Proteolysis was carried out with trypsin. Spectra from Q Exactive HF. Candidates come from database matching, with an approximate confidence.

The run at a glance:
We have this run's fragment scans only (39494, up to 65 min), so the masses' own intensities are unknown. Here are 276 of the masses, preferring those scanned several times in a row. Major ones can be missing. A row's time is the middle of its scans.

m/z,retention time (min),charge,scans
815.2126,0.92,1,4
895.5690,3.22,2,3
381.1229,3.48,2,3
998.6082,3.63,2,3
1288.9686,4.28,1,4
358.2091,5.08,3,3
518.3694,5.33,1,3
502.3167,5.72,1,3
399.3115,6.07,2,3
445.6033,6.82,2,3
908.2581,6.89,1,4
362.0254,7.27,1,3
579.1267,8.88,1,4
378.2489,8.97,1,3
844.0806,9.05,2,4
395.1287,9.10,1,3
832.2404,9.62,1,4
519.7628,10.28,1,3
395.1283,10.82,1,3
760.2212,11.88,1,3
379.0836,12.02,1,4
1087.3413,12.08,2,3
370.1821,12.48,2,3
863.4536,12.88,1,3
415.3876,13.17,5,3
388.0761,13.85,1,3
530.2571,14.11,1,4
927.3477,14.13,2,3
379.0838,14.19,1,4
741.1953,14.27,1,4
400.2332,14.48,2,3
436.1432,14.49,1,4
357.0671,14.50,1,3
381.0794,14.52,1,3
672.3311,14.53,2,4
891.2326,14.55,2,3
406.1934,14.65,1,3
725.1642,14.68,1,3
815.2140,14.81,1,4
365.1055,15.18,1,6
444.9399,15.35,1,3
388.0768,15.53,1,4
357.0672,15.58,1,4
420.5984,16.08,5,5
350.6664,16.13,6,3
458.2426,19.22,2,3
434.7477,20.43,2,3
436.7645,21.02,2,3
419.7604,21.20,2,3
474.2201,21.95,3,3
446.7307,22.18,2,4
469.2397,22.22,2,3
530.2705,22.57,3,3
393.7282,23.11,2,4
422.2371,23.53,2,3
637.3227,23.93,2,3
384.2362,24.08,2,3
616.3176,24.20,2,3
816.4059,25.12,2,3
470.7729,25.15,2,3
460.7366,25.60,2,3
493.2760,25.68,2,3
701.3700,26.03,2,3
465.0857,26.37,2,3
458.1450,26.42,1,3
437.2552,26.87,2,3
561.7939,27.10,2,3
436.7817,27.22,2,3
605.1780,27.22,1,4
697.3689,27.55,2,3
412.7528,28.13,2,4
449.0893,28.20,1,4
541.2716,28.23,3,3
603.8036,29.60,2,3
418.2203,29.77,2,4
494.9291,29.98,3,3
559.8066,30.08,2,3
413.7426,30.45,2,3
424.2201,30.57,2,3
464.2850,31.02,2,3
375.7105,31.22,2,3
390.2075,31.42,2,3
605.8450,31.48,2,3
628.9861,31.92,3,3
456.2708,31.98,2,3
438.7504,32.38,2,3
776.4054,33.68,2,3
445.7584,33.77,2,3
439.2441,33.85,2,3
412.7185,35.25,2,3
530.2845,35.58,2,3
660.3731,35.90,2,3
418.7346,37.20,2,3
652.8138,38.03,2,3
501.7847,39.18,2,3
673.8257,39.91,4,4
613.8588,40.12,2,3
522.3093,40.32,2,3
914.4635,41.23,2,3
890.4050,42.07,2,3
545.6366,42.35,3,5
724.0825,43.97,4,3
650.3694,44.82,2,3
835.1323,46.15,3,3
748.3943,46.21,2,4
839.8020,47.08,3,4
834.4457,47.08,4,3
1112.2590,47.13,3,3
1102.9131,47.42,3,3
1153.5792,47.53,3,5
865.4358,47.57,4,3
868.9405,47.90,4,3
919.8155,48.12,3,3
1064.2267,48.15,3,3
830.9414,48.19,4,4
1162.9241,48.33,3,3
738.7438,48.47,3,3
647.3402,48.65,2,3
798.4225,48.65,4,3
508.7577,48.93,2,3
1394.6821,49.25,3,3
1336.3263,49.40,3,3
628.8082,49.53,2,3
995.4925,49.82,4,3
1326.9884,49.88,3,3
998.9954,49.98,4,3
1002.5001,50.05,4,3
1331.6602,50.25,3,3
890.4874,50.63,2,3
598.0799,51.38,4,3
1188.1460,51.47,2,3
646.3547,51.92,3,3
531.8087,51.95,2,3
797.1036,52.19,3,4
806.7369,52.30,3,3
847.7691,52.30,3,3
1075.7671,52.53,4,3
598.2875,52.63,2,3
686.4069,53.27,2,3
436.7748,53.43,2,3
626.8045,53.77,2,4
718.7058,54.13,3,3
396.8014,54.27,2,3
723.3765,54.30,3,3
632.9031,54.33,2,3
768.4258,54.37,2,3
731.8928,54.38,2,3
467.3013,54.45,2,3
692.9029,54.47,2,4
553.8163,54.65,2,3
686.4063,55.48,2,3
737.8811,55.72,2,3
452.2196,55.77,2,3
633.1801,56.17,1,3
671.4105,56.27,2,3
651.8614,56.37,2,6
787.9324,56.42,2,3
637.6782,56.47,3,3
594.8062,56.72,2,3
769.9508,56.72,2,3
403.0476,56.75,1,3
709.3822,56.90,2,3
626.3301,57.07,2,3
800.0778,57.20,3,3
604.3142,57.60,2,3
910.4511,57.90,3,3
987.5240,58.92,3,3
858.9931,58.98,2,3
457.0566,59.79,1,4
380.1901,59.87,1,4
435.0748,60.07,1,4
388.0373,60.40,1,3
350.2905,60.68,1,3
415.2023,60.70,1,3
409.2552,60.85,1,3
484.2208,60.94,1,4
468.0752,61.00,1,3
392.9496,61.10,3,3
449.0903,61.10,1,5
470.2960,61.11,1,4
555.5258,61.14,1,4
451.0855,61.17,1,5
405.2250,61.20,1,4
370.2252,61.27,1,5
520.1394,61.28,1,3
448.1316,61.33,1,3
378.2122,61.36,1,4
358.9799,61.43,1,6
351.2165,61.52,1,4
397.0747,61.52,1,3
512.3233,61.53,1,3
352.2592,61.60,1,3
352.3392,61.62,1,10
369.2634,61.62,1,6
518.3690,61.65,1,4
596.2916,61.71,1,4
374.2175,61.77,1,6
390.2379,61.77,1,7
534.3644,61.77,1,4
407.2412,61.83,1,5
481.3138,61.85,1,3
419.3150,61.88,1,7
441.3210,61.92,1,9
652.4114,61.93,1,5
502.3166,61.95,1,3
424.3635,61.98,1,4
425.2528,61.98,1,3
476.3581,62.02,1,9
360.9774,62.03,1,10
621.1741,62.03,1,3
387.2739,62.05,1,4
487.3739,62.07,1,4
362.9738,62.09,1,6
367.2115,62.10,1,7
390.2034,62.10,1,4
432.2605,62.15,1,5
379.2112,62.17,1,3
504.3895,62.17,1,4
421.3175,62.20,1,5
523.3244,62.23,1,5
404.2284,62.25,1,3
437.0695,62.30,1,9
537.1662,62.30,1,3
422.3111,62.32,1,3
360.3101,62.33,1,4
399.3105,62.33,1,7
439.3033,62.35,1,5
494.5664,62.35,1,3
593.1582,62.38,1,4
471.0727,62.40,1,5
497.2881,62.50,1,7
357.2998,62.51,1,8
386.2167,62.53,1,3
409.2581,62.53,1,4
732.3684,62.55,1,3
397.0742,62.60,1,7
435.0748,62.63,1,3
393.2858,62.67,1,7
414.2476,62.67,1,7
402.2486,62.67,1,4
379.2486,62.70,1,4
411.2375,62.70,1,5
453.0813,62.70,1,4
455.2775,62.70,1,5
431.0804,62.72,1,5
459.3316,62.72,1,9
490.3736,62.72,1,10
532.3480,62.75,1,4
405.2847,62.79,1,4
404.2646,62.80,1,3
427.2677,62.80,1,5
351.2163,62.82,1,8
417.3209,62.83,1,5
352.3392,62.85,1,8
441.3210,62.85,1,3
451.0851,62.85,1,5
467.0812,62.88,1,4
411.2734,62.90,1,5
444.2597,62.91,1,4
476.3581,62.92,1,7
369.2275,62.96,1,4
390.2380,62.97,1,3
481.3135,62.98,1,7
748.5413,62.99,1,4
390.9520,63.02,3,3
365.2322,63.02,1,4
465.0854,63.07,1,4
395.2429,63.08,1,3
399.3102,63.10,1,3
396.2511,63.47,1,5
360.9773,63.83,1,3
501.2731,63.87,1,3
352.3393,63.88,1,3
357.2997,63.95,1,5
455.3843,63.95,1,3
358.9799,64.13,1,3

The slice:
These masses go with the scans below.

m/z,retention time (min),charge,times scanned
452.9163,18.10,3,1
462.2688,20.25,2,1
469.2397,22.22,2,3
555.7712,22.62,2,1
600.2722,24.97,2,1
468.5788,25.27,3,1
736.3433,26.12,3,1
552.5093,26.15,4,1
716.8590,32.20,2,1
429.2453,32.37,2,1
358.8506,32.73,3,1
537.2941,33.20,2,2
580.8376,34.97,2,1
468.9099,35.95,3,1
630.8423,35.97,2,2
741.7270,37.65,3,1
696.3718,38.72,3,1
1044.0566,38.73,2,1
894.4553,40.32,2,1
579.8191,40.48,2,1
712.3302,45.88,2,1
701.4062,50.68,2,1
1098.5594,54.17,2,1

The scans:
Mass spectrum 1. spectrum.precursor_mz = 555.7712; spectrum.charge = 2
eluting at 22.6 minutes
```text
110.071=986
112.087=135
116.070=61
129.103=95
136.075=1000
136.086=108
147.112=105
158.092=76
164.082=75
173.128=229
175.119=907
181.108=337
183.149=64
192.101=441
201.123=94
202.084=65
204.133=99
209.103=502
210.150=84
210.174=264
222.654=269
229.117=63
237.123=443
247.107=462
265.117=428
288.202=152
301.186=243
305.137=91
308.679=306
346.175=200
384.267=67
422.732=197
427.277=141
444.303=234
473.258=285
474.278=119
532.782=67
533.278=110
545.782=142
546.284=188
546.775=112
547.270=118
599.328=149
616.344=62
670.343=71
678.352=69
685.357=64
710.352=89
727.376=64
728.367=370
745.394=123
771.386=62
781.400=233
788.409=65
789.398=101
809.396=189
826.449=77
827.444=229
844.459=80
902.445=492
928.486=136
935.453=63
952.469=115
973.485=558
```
Plausible peptides:
1. HANNAEWIR (moderate, 80%)
Fragment assignments:
175.119 → y1 +R
288.202 → y2 +I
474.278 → y3 +W
788.409 → y6 +NAE
902.445 → y7 +N
973.485 → y8 +A
209.103 → b2 +HA
158.092 → y1-NH3
305.137 → b3-H2O
181.108 → a2
110.071 → imm(H)
112.087 → imm(R-NH3)

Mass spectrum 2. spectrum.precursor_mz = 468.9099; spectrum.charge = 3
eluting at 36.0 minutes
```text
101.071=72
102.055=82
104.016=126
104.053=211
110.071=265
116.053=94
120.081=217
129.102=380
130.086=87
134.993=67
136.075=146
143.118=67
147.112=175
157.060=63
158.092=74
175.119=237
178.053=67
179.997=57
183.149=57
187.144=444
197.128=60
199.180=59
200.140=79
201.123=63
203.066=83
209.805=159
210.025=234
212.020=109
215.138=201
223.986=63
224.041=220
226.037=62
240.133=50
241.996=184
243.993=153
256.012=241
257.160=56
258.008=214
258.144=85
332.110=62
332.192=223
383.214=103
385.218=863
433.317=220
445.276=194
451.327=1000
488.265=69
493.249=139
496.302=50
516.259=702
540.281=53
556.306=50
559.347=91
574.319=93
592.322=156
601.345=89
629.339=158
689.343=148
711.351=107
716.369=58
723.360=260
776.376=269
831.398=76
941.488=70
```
Plausible peptides:
1. RLDMLSDELGQK (very high, 99%)
Fragment assignments:
147.112 → y1 +K
332.192 → y3 +GQ
445.276 → y4 +L
574.319 → y5 +E
689.343 → y6 +D
776.376 → y7 +S
385.218 → b3 +RLD
516.259 → b4 +M
629.339 → b5 +L
716.369 → b6 +S
831.398 → b7 +D
129.102 → y1-H2O
130.086 → y1-NH3
257.160 → y2-H2O
258.144 → y2-NH3
556.306 → y5-H2O
488.265 → a4
601.345 → a5
332.110 → internal SDE
101.071 → imm(Q)
102.055 → imm(E)
104.053 → imm(M)

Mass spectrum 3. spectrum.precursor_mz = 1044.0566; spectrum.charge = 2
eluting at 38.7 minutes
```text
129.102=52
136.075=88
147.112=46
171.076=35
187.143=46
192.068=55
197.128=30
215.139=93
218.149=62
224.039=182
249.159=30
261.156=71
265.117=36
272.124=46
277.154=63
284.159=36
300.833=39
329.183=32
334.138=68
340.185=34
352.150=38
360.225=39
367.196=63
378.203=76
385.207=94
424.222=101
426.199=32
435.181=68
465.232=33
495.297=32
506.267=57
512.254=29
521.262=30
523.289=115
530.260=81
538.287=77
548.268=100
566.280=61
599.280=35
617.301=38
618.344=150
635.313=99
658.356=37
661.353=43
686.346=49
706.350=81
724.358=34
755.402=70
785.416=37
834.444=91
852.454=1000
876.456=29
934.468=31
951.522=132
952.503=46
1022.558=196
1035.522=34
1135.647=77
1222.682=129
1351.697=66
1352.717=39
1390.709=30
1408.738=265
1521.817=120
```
Plausible peptides:
1. LTSTYLGESIAVPHGTIEAK (very high, 99%)
Fragment assignments:
147.112 → y1 +K
218.149 → y2 +A
618.344 → y6
755.402 → y7 +H
852.454 → y8 +P
951.522 → y9 +V
1022.558 → y10 +A
1135.647 → y11 +I
1222.682 → y12 +S
1408.738 → y14 +GE
1521.817 → y15 +L
215.139 → b2 +LT
566.280 → b5 +STY
129.102 → y1-H2O
329.183 → y3-H2O
834.444 → y8-H2O
197.128 → b2-H2O
284.159 → b3-H2O
385.207 → b4-H2O
548.268 → b5-H2O
661.353 → b6-H2O
187.143 → a2
538.287 → a5
249.159 → internal YL-CO
265.117 → internal TY
277.154 → internal YL
334.138 → internal STY-H2O
352.150 → internal STY
378.203 → internal TYL
465.232 → internal STYL
506.267 → internal PHGTI
635.313 → internal PHGTIE
136.075 → imm(Y)

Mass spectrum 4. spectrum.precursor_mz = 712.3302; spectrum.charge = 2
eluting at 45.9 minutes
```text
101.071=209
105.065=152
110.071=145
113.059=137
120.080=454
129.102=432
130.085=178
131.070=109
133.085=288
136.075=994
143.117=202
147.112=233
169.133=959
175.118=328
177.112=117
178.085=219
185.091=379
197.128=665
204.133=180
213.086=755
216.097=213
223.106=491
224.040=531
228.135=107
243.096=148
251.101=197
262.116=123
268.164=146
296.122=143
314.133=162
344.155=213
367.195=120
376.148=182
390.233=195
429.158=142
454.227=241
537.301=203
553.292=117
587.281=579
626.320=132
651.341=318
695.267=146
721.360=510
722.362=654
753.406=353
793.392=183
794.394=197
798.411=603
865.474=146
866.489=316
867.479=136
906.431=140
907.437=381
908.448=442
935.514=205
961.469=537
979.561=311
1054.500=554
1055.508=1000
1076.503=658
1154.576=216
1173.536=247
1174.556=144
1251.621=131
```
Plausible peptides:
1. YSPDYFNFGSVK (very high, 99%)
Fragment assignments:
147.112 → y1 +K
390.233 → y4 +GSV
537.301 → y5 +F
651.341 → y6 +N
798.411 → y7 +F
961.469 → y8 +Y
1076.503 → y9 +D
1173.536 → y10 +P
587.281 → y10++
251.101 → b2 +YS
129.102 → y1-H2O
130.085 → y1-NH3
223.106 → a2
376.148 → internal PDY
120.080 → imm(F)
136.075 → imm(Y)

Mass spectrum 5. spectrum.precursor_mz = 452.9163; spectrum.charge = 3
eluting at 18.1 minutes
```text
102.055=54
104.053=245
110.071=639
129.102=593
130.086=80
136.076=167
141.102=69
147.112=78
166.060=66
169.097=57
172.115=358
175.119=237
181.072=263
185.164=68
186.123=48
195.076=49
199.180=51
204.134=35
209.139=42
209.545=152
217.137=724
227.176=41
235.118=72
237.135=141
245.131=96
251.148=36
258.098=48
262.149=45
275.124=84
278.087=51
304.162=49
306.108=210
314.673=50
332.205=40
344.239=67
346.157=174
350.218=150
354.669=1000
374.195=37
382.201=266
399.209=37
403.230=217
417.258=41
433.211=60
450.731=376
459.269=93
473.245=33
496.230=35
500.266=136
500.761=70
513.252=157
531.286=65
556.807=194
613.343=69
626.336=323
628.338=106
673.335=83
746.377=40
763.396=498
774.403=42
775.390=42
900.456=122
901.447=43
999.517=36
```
Plausible peptides:
1. MIIVHHLNHSR (very high, 99%)
Fragment assignments:
175.119 → y1 +R
262.149 → y2 +S
399.209 → y3 +H
513.252 → y4 +N
626.336 → y5 +L
763.396 → y6 +H
382.201 → y6++
900.456 → y7 +H
450.731 → y7++
999.517 → y8 +V
500.266 → y8++
556.807 → y9++ +I
613.343 → y10++ +I
245.131 → b2 +MI
496.230 → y4-NH3
217.137 → a2
199.180 → internal II-CO
209.139 → internal VH-CO
227.176 → internal II
237.135 → internal VH
251.148 → internal HL
275.124 → internal HH
350.218 → internal IVH
374.195 → internal VHH
104.053 → imm(M)
110.071 → imm(H)

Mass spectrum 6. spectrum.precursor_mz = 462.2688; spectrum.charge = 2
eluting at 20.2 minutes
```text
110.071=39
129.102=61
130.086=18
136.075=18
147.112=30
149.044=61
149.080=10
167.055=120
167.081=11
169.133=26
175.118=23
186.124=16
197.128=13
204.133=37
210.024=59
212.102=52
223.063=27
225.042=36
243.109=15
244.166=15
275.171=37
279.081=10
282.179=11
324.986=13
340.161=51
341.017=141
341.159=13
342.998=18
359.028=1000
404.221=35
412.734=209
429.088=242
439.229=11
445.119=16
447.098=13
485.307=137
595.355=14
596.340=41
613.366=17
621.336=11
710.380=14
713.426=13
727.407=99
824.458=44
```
Plausible peptides:
1. VPNQPLAGK (very high, 99%)
Fragment assignments:
147.112 → y1 +K
204.133 → y2 +G
275.171 → y3 +A
485.307 → y5 +PL
613.366 → y6 +Q
727.407 → y7 +N
824.458 → y8 +P
412.734 → y8++
197.128 → b2 +VP
439.229 → b4 +NQ
129.102 → y1-H2O
130.086 → y1-NH3
186.124 → y2-H2O
596.340 → y6-NH3
710.380 → y7-NH3
404.221 → y8-NH3++
169.133 → a2
282.179 → internal PLA
340.161 → internal PNQ
621.336 → internal PNQPLA

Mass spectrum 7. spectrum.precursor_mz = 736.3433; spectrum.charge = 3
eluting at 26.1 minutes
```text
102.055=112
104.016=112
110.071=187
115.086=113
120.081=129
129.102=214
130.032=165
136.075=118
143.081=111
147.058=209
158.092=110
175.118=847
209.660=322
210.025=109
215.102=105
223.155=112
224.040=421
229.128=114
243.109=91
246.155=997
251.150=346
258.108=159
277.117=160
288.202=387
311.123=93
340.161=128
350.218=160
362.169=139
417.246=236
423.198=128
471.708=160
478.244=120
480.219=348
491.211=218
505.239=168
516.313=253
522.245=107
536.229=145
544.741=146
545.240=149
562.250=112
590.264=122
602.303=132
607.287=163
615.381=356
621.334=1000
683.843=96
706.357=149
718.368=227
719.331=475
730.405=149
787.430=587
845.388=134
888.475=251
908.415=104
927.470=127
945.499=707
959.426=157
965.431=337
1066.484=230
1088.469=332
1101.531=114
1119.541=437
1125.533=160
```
Plausible peptides:
1. LHVHDENNEC[+71.0371]GTGDVVEIR (high, 90%)
Fragment assignments:
175.118 → y1 +R
288.202 → y2 +I
417.246 → y3 +E
516.313 → y4 +V
615.381 → y5 +V
730.405 → y6 +D
787.430 → y7 +G
888.475 → y8 +T
945.499 → y9 +G
1119.541 → y10 +C[+71.0371]
251.150 → b2 +LH
350.218 → b3 +V
602.303 → b5 +HD
845.388 → b7 +EN
423.198 → b7++
959.426 → b8 +N
480.219 → b8++
1088.469 → b9 +E
544.741 → b9++
158.092 → y1-NH3
1101.531 → y10-H2O
471.708 → b8-NH3++
536.229 → b9-NH3++
223.155 → a2
215.102 → internal DV
102.055 → imm(E)
110.071 → imm(H)
545.240 → b9++ isotope

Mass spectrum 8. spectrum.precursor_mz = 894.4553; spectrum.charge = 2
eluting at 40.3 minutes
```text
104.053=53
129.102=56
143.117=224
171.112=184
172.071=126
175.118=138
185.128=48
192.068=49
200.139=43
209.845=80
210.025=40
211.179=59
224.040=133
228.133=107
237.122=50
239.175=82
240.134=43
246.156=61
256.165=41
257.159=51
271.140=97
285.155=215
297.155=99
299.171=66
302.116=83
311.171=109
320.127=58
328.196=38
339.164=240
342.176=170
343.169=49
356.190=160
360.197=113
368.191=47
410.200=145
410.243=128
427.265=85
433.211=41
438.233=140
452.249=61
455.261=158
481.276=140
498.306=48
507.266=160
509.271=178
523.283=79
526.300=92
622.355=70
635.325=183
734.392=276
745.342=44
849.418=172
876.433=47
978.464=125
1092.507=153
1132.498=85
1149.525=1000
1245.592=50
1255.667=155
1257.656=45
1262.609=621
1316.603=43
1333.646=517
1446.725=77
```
Plausible peptides:
1. AVGNLALGNEDVQFNAR (very high, 99%)
Fragment assignments:
175.118 → y1 +R
246.156 → y2 +A
360.197 → y3 +N
507.266 → y4 +F
635.325 → y5 +Q
734.392 → y6 +V
849.418 → y7 +D
978.464 → y8 +E
1092.507 → y9 +N
1149.525 → y10 +G
1262.609 → y11 +L
1333.646 → y12 +A
1446.725 → y13 +L
171.112 → b2 +AV
228.133 → b3 +G
342.176 → b4 +N
455.261 → b5 +L
526.300 → b6 +A
343.169 → y3-NH3
1132.498 → y10-NH3
1245.592 → y11-NH3
438.233 → b5-NH3
509.271 → b6-NH3
622.355 → b7-NH3
143.117 → a2
200.139 → a3
427.265 → a5
498.306 → a6
172.071 → internal GN
185.128 → internal LA
271.140 → internal VGN
285.155 → internal GNL
299.171 → internal NLA
356.190 → internal GNLA

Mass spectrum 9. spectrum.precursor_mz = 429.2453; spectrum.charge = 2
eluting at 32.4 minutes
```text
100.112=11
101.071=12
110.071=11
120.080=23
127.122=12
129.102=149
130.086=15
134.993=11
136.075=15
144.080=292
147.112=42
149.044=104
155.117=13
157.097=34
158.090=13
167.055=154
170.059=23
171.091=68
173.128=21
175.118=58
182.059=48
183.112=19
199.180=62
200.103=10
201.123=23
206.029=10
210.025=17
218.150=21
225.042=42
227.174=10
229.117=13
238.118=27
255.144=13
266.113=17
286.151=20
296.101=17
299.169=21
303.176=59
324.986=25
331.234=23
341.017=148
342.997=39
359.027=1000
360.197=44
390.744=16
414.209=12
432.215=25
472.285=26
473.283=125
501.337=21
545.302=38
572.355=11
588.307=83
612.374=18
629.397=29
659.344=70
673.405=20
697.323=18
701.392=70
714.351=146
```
Plausible peptides:
1. GVLDIGQR (high, 95%)
Fragment assignments:
175.118 → y1 +R
303.176 → y2 +Q
360.197 → y3 +G
473.283 → y4 +I
588.307 → y5 +D
701.392 → y6 +L
157.097 → b2 +GV
158.090 → y1-NH3
286.151 → y2-NH3
129.102 → a2
101.071 → imm(Q)

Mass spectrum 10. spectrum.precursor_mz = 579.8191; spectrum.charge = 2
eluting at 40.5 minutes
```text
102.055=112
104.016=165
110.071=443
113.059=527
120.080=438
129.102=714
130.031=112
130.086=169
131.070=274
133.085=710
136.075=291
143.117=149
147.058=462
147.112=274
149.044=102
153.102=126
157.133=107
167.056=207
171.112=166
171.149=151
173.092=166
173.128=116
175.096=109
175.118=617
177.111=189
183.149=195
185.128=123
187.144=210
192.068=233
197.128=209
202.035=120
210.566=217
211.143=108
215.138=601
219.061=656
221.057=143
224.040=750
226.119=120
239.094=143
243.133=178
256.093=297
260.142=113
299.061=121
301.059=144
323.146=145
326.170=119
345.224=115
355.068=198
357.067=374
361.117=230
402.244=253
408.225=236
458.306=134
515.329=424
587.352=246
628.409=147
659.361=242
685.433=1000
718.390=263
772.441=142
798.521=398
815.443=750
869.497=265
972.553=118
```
Plausible peptides:
1. ADC[+71.0371]LGIIGVAR (high, 90%)
Fragment assignments:
175.118 → y1 +R
345.224 → y3 +VA
402.244 → y4 +G
515.329 → y5 +I
628.409 → y6 +I
685.433 → y7 +G
798.521 → y8 +L
361.117 → b3 +ADC[+71.0371]

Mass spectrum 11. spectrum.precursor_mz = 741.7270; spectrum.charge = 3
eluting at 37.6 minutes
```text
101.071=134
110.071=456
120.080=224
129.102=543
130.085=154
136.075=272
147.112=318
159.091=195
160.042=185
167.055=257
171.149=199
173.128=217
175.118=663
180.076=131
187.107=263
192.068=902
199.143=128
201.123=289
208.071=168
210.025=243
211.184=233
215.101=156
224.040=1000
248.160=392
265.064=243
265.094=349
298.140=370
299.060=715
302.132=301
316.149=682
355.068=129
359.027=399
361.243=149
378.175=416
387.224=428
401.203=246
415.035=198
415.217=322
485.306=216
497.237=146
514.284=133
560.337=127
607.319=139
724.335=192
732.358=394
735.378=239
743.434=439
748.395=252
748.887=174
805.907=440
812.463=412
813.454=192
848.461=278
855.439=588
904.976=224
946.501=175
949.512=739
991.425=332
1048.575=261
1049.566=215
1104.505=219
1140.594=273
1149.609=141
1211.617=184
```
Plausible peptides:
1. LSDVVVN[Deamidated]GNLAGHSAEVAQITK (moderate, 80%)
2. LSDVVVNGN[Deamidated]LAGHSAEVAQITK (very low, 15%)
Localization is not certain.
Fragment assignments, assuming the first:
147.112 → y1 +K
248.160 → y2 +T
361.243 → y3 +I
560.337 → y5 +AQ
748.395 → y15++
805.907 → y16++ +N[Deamidated]
855.439 → y17++ +V
904.976 → y18++ +V
201.123 → b2 +LS
316.149 → b3 +D
415.217 → b4 +V
514.284 → b5 +V
1140.594 → b12
129.102 → y1-H2O
130.085 → y1-NH3
298.140 → b3-H2O
173.128 → a2
387.224 → a4
302.132 → internal SDV
401.203 → internal SDVV
101.071 → imm(Q)
110.071 → imm(H)

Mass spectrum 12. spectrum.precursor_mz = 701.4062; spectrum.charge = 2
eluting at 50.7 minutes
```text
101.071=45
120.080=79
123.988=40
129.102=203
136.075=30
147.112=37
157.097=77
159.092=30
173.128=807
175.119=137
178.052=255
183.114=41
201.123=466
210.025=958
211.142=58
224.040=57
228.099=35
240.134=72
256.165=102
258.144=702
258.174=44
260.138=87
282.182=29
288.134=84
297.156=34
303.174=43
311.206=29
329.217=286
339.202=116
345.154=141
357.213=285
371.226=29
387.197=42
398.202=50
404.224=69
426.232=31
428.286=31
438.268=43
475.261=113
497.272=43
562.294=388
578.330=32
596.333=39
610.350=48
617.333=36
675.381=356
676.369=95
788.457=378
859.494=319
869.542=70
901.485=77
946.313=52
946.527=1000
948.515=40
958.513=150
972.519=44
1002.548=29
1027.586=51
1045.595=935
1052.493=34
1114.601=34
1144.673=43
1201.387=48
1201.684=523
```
Plausible peptides:
1. TVGVVSALLSATQR (very high, 99%)
Fragment assignments:
175.119 → y1 +R
303.174 → y2 +Q
404.224 → y3 +T
475.261 → y4 +A
562.294 → y5 +S
675.381 → y6 +L
788.457 → y7 +L
859.494 → y8 +A
946.527 → y9 +S
1045.595 → y10 +V
1144.673 → y11 +V
1201.684 → y12 +G
201.123 → b2 +TV
258.144 → b3 +G
357.213 → b4 +V
387.197 → y3-NH3
1027.586 → y10-H2O
183.114 → b2-H2O
240.134 → b3-H2O
339.202 → b4-H2O
438.268 → b5-H2O
596.333 → b7-H2O
173.128 → a2
329.217 → a4
129.102 → internal VG-CO
157.097 → internal VG
256.165 → internal VGV
371.226 → internal VSAL
101.071 → imm(Q)

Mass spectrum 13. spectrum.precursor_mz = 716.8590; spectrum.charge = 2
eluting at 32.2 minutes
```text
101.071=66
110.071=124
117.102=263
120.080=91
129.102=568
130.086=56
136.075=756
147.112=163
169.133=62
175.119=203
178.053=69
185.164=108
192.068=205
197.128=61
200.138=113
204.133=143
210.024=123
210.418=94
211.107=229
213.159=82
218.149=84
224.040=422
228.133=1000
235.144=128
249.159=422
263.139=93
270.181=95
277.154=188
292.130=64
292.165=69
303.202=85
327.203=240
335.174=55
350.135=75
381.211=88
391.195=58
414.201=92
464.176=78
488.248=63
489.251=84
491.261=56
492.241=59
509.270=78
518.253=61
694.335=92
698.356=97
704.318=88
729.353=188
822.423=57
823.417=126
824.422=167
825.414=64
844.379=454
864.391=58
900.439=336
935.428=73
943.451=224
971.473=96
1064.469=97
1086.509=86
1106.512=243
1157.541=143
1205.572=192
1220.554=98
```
Plausible peptides:
1. VIGVEAEDSAC[+71.0371]LR (high, 90%)
Fragment assignments:
175.119 → y1 +R
864.391 → y7
935.428 → y8 +A
1064.469 → y9 +E
1220.554 → y11 +GV
213.159 → b2 +VI
270.181 → b3 +G
900.439 → b9
971.473 → b10 +A
185.164 → a2

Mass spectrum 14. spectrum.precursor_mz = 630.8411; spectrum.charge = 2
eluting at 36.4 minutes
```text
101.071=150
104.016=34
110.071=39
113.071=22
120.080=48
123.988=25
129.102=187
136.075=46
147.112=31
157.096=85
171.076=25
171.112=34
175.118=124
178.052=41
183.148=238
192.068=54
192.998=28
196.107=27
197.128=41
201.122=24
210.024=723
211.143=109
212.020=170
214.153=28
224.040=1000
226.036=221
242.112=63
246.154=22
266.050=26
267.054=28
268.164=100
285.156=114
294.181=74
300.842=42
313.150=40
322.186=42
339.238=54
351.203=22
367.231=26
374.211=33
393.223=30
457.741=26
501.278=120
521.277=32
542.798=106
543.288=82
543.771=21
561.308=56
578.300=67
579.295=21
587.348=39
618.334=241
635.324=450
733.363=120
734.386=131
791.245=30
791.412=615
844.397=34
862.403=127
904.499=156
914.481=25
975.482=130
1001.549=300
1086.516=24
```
Plausible peptides:
1. ASTPLGVGGFGAAR (very high, 99%)
Fragment assignments:
175.118 → y1 +R
246.154 → y2 +A
374.211 → y4 +GA
521.277 → y5 +F
578.300 → y6 +G
635.324 → y7 +G
734.386 → y8 +V
791.412 → y9 +G
904.499 → y10 +L
1001.549 → y11 +P
501.278 → y11++
542.798 → y12-H2O++
543.288 → y12-NH3++
242.112 → b3-H2O
268.164 → internal PLG
367.231 → internal PLGV
120.080 → imm(F)
Likely interfering peptide: GVQLEDGPAAFR (2+, m/z 630.32): b2 157.096, b3 285.156, y2 322.186, y3 393.223, y5 561.308, y6 618.334, y7 733.363, y8 862.403, y9 975.482

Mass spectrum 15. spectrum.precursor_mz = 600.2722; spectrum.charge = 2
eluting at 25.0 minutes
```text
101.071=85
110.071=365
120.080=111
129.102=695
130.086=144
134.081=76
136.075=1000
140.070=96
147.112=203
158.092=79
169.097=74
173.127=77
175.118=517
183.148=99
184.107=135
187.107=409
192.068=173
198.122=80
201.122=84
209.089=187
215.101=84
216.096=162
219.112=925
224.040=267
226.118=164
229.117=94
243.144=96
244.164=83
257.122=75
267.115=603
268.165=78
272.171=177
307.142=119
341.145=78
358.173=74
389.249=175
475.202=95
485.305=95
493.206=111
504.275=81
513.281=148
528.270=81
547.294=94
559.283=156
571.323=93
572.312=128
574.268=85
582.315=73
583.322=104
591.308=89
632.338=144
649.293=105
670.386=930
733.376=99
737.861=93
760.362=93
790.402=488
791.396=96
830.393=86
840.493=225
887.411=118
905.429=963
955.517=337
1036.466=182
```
Plausible peptides:
1. YMDGTQDTIR (very high, 99%)
Fragment assignments:
175.118 → y1 +R
389.249 → y3 +TI
504.275 → y4 +D
632.338 → y5 +Q
733.376 → y6 +T
790.402 → y7 +G
905.429 → y8 +D
1036.466 → y9 +M
158.092 → y1-NH3
887.411 → y8-H2O
267.115 → a2
101.071 → imm(Q)
136.075 → imm(Y)

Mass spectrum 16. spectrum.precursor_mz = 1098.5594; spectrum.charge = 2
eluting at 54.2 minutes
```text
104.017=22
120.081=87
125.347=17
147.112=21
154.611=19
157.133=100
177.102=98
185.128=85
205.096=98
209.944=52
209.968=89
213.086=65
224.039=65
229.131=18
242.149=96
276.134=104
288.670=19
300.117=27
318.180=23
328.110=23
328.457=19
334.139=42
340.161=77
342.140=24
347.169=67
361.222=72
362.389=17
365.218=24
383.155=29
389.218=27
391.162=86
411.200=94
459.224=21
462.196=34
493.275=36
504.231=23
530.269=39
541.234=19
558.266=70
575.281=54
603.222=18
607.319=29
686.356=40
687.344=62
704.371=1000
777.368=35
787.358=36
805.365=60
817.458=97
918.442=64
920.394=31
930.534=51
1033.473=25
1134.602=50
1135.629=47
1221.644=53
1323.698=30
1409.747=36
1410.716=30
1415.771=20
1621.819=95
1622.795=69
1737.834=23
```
Plausible peptides:
1. AIGFADPDSTSGFLIPNQAFK (high, 90%)
Fragment assignments:
147.112 → y1 +K
365.218 → y3 +AF
493.275 → y4 +Q
607.319 → y5 +N
704.371 → y6 +P
817.458 → y7 +I
930.534 → y8 +L
1409.747 → y13
1621.819 → y15 +PD
185.128 → b2 +AI
242.149 → b3 +G
389.218 → b4 +F
575.281 → b6 +AD
787.358 → b8 +PD
687.344 → y6-NH3
157.133 → a2
361.222 → a4
177.102 → internal GF-CO
205.096 → internal GF
213.086 → internal DP
276.134 → internal GFA
300.117 → internal PDS
318.180 → internal IGF
328.110 → internal DPD
334.139 → internal FAD
340.161 → internal PNQ
347.169 → internal QAF
391.162 → internal GFAD
411.200 → internal PNQA
558.266 → internal PNQAF
120.081 → imm(F)

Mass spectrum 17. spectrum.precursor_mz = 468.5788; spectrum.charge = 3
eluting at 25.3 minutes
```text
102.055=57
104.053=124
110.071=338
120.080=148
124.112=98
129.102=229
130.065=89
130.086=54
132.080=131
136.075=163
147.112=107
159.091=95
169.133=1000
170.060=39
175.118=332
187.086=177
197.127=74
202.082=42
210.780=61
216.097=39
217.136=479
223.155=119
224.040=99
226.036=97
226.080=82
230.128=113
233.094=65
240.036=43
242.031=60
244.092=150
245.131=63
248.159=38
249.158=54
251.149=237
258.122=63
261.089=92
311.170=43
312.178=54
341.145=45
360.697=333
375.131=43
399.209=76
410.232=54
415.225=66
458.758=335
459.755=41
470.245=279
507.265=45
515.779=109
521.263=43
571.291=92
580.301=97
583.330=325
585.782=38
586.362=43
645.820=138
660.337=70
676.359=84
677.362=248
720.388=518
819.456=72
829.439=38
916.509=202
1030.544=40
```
Plausible peptides:
1. LMENPVHLASHR (very high, 99%)
Fragment assignments:
175.118 → y1 +R
312.178 → y2 +H
399.209 → y3 +S
470.245 → y4 +A
583.330 → y5 +L
720.388 → y6 +H
360.697 → y6++
819.456 → y7 +V
410.232 → y7++
916.509 → y8 +P
458.758 → y8++
1030.544 → y9 +N
515.779 → y9++
580.301 → y10++ +E
645.820 → y11++ +M
245.131 → b2 +LM
507.265 → y9-NH3++
571.291 → y10-H2O++
217.136 → a2
169.133 → internal PV-CO
197.127 → internal PV
216.097 → internal EN-CO
223.155 → internal HL-CO
226.080 → internal EN-H2O
233.094 → internal ME-CO
244.092 → internal EN
251.149 → internal HL
261.089 → internal ME
311.170 → internal NPV
341.145 → internal ENP
375.131 → internal MEN
102.055 → imm(E)
104.053 → imm(M)
110.071 → imm(H)

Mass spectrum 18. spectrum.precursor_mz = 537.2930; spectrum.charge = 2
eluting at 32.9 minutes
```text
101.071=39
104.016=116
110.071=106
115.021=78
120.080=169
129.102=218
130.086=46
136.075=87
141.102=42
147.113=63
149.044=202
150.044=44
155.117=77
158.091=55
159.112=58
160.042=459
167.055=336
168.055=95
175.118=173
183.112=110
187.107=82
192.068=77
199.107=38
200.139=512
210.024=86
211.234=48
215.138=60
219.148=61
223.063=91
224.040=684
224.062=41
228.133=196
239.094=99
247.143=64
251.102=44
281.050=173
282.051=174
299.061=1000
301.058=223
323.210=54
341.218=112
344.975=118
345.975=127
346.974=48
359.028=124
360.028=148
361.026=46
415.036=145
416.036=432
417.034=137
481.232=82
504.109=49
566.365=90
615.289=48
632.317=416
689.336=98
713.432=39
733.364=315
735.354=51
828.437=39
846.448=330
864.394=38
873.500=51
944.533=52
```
Plausible peptides:
1. NLLTPTQMR (moderate, 75%)
Fragment assignments:
175.118 → y1 +R
632.317 → y5
733.364 → y6 +T
846.448 → y7 +L
228.133 → b2 +NL
341.218 → b3 +L
158.091 → y1-NH3
615.289 → y5-NH3
828.437 → y7-H2O
323.210 → b3-H2O
200.139 → a2
101.071 → imm(Q)

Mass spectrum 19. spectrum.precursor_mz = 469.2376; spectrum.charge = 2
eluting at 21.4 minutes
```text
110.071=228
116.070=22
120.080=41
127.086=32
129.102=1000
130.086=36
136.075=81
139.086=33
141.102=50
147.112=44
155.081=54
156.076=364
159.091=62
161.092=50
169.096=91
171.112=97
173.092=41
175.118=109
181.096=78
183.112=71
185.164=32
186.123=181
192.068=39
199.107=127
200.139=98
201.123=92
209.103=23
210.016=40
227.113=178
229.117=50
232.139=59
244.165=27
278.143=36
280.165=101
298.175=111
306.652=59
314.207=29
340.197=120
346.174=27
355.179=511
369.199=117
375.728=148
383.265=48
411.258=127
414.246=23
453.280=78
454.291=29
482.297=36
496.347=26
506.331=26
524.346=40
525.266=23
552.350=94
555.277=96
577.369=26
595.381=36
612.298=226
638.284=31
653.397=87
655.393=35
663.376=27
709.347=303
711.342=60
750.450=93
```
Plausible peptides:
1. IDPGWHGR (very high, 99%)
Fragment assignments:
175.118 → y1 +R
232.139 → y2 +G
369.199 → y3 +H
555.277 → y4 +W
278.143 → y4++
612.298 → y5 +G
306.652 → y5++
709.347 → y6 +P
355.179 → y6++
229.117 → b2 +ID
201.123 → a2
298.175 → a3
110.071 → imm(H)
159.091 → imm(W)

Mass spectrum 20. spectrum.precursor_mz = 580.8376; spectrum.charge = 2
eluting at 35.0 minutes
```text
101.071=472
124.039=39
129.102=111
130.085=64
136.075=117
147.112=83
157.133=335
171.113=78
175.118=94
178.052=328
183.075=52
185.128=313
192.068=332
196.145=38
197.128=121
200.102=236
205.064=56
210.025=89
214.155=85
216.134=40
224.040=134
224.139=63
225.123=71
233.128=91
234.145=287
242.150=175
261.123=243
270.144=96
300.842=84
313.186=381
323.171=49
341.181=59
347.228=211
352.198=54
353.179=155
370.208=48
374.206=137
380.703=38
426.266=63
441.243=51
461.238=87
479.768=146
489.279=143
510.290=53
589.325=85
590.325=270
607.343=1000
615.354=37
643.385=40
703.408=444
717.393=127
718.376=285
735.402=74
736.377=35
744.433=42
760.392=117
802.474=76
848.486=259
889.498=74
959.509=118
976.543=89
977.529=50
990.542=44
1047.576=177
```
Plausible peptides:
1. LAQLQPYLSK (very high, 99%)
Fragment assignments:
147.112 → y1 +K
234.145 → y2 +S
347.228 → y3 +L
510.290 → y4 +Y
607.343 → y5 +P
735.402 → y6 +Q
848.486 → y7 +L
976.543 → y8 +Q
1047.576 → y9 +A
185.128 → b2 +LA
313.186 → b3 +Q
426.266 → b4 +L
129.102 → y1-H2O
130.085 → y1-NH3
216.134 → y2-H2O
717.393 → y6-H2O
718.376 → y6-NH3
959.509 → y8-NH3
479.768 → y8-H2O++
157.133 → a2
200.102 → internal AQ
214.155 → internal QL-CO
233.128 → internal PY-CO
242.150 → internal QL
261.123 → internal PY
370.208 → internal QLQ
374.206 → internal PYL
441.243 → internal AQLQ
461.238 → internal PYLS
101.071 → imm(Q)
136.075 → imm(Y)

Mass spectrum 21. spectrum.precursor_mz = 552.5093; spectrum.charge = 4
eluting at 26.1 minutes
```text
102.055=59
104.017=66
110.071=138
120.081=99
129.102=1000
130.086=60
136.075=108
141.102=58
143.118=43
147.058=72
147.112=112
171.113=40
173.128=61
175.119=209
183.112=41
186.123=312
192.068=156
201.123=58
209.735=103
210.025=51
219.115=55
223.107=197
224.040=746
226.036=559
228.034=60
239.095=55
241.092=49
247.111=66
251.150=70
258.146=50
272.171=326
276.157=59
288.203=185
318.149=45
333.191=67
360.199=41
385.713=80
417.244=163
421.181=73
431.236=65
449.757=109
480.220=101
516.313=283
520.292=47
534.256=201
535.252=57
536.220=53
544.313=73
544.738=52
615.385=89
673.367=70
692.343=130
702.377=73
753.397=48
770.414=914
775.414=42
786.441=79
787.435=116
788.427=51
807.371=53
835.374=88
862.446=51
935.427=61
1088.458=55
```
Same neutral mass as scan 7, in a different charge state and at about the same time. The peaks in common include that scan's b8++, b9++, y1, y2, y3, y4, y5 and y7.
Plausible peptides:
1. LHVHDENNEC[+71.0371]GTGDVVEIR (high, 90%)
Fragment assignments:
175.119 → y1 +R
288.203 → y2 +I
417.244 → y3 +E
516.313 → y4 +V
615.385 → y5 +V
787.435 → y7 +GD
251.150 → b2 +LH
480.220 → b8++
544.738 → b9++ +E
770.414 → y7-NH3
536.220 → b9-NH3++
102.055 → imm(E)
110.071 → imm(H)

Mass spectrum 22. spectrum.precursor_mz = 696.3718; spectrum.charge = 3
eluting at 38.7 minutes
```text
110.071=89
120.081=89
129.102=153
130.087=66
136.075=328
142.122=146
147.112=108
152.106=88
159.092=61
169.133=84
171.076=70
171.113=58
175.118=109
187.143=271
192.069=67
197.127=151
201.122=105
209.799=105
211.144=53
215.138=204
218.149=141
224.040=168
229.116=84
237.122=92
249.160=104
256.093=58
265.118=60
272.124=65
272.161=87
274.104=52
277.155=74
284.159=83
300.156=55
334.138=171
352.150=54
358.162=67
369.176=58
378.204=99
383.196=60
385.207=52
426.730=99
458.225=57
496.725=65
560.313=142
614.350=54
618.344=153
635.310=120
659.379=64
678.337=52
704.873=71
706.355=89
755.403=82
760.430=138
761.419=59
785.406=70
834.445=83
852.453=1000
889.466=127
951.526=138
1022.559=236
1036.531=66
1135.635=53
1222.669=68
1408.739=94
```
Same neutral mass as scan 3, in a different charge state and at about the same time. Shared peaks include that scan's y6, y7, y8, y9, y10, y11, y12 and y14.
Plausible peptides:
1. LTSTYLGESIAVPHGTIEAK (very high, 99%)
Fragment assignments:
147.112 → y1 +K
218.149 → y2 +A
618.344 → y6
755.403 → y7 +H
378.204 → y7++
852.453 → y8 +P
426.730 → y8++
951.526 → y9 +V
1022.559 → y10 +A
1135.635 → y11 +I
1222.669 → y12 +S
1408.739 → y14 +GE
704.873 → y14++
761.419 → y15++ +L
215.138 → b2 +LT
129.102 → y1-H2O
130.087 → y1-NH3
201.122 → y2-NH3
272.161 → y5-H2O++
834.445 → y8-H2O
197.127 → b2-H2O
284.159 → b3-H2O
385.207 → b4-H2O
187.143 → a2
171.113 → internal LG
237.122 → internal TY-CO
249.160 → internal YL-CO
256.093 → internal GES-H2O
265.118 → internal TY
274.104 → internal GES
277.155 → internal YL
300.156 → internal LGE
334.138 → internal STY-H2O
352.150 → internal STY
635.310 → internal PHGTIE
110.071 → imm(H)
136.075 → imm(Y)

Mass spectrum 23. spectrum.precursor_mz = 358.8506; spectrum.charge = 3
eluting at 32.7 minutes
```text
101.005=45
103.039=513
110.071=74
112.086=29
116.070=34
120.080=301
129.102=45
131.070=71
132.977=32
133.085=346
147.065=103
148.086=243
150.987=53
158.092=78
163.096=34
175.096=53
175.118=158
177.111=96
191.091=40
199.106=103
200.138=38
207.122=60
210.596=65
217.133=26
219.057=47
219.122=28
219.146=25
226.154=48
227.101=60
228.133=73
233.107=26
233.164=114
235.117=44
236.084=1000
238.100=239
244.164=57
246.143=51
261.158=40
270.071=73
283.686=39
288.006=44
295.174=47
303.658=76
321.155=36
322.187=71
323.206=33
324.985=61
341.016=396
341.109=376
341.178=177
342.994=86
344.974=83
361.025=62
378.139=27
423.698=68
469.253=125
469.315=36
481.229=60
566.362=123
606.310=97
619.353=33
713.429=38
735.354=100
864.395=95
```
Plausible peptides:
1. LPEEHFFR (very high, 99%)
Fragment assignments:
175.118 → y1 +R
322.187 → y2 +F
469.253 → y3 +F
606.310 → y4 +H
303.658 → y4++
735.354 → y5 +E
864.395 → y6 +E
481.229 → y7++ +P
321.155 → y7+++
158.092 → y1-NH3
423.698 → y6-H2O++
110.071 → imm(H)
112.086 → imm(R-NH3)
120.080 → imm(F)

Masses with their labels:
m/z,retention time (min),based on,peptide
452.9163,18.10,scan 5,MIIVHHLNHSR
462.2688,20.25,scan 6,VPNQPLAGK
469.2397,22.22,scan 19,IDPGWHGR
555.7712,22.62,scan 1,HANNAEWIR (uncertain)
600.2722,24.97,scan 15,YMDGTQDTIR
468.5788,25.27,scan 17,LMENPVHLASHR
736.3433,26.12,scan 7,LHVHDENNEC[+71.0371]GTGDVVEIR
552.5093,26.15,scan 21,LHVHDENNEC[+71.0371]GTGDVVEIR
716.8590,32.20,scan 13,VIGVEAEDSAC[+71.0371]LR
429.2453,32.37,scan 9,GVLDIGQR
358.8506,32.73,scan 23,LPEEHFFR
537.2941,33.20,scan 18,NLLTPTQMR (uncertain)
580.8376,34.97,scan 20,LAQLQPYLSK
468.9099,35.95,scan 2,RLDMLSDELGQK
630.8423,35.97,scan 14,ASTPLGVGGFGAAR
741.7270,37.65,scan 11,LSDVVVN[Deamidated]GNLAGHSAEVAQITK (site uncertain)
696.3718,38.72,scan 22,LTSTYLGESIAVPHGTIEAK
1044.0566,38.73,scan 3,LTSTYLGESIAVPHGTIEAK
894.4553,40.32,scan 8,AVGNLALGNEDVQFNAR
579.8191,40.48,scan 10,ADC[+71.0371]LGIIGVAR
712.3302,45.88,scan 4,YSPDYFNFGSVK
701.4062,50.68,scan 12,TVGVVSALLSATQR
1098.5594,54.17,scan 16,AIGFADPDSTSGFLIPNQAFK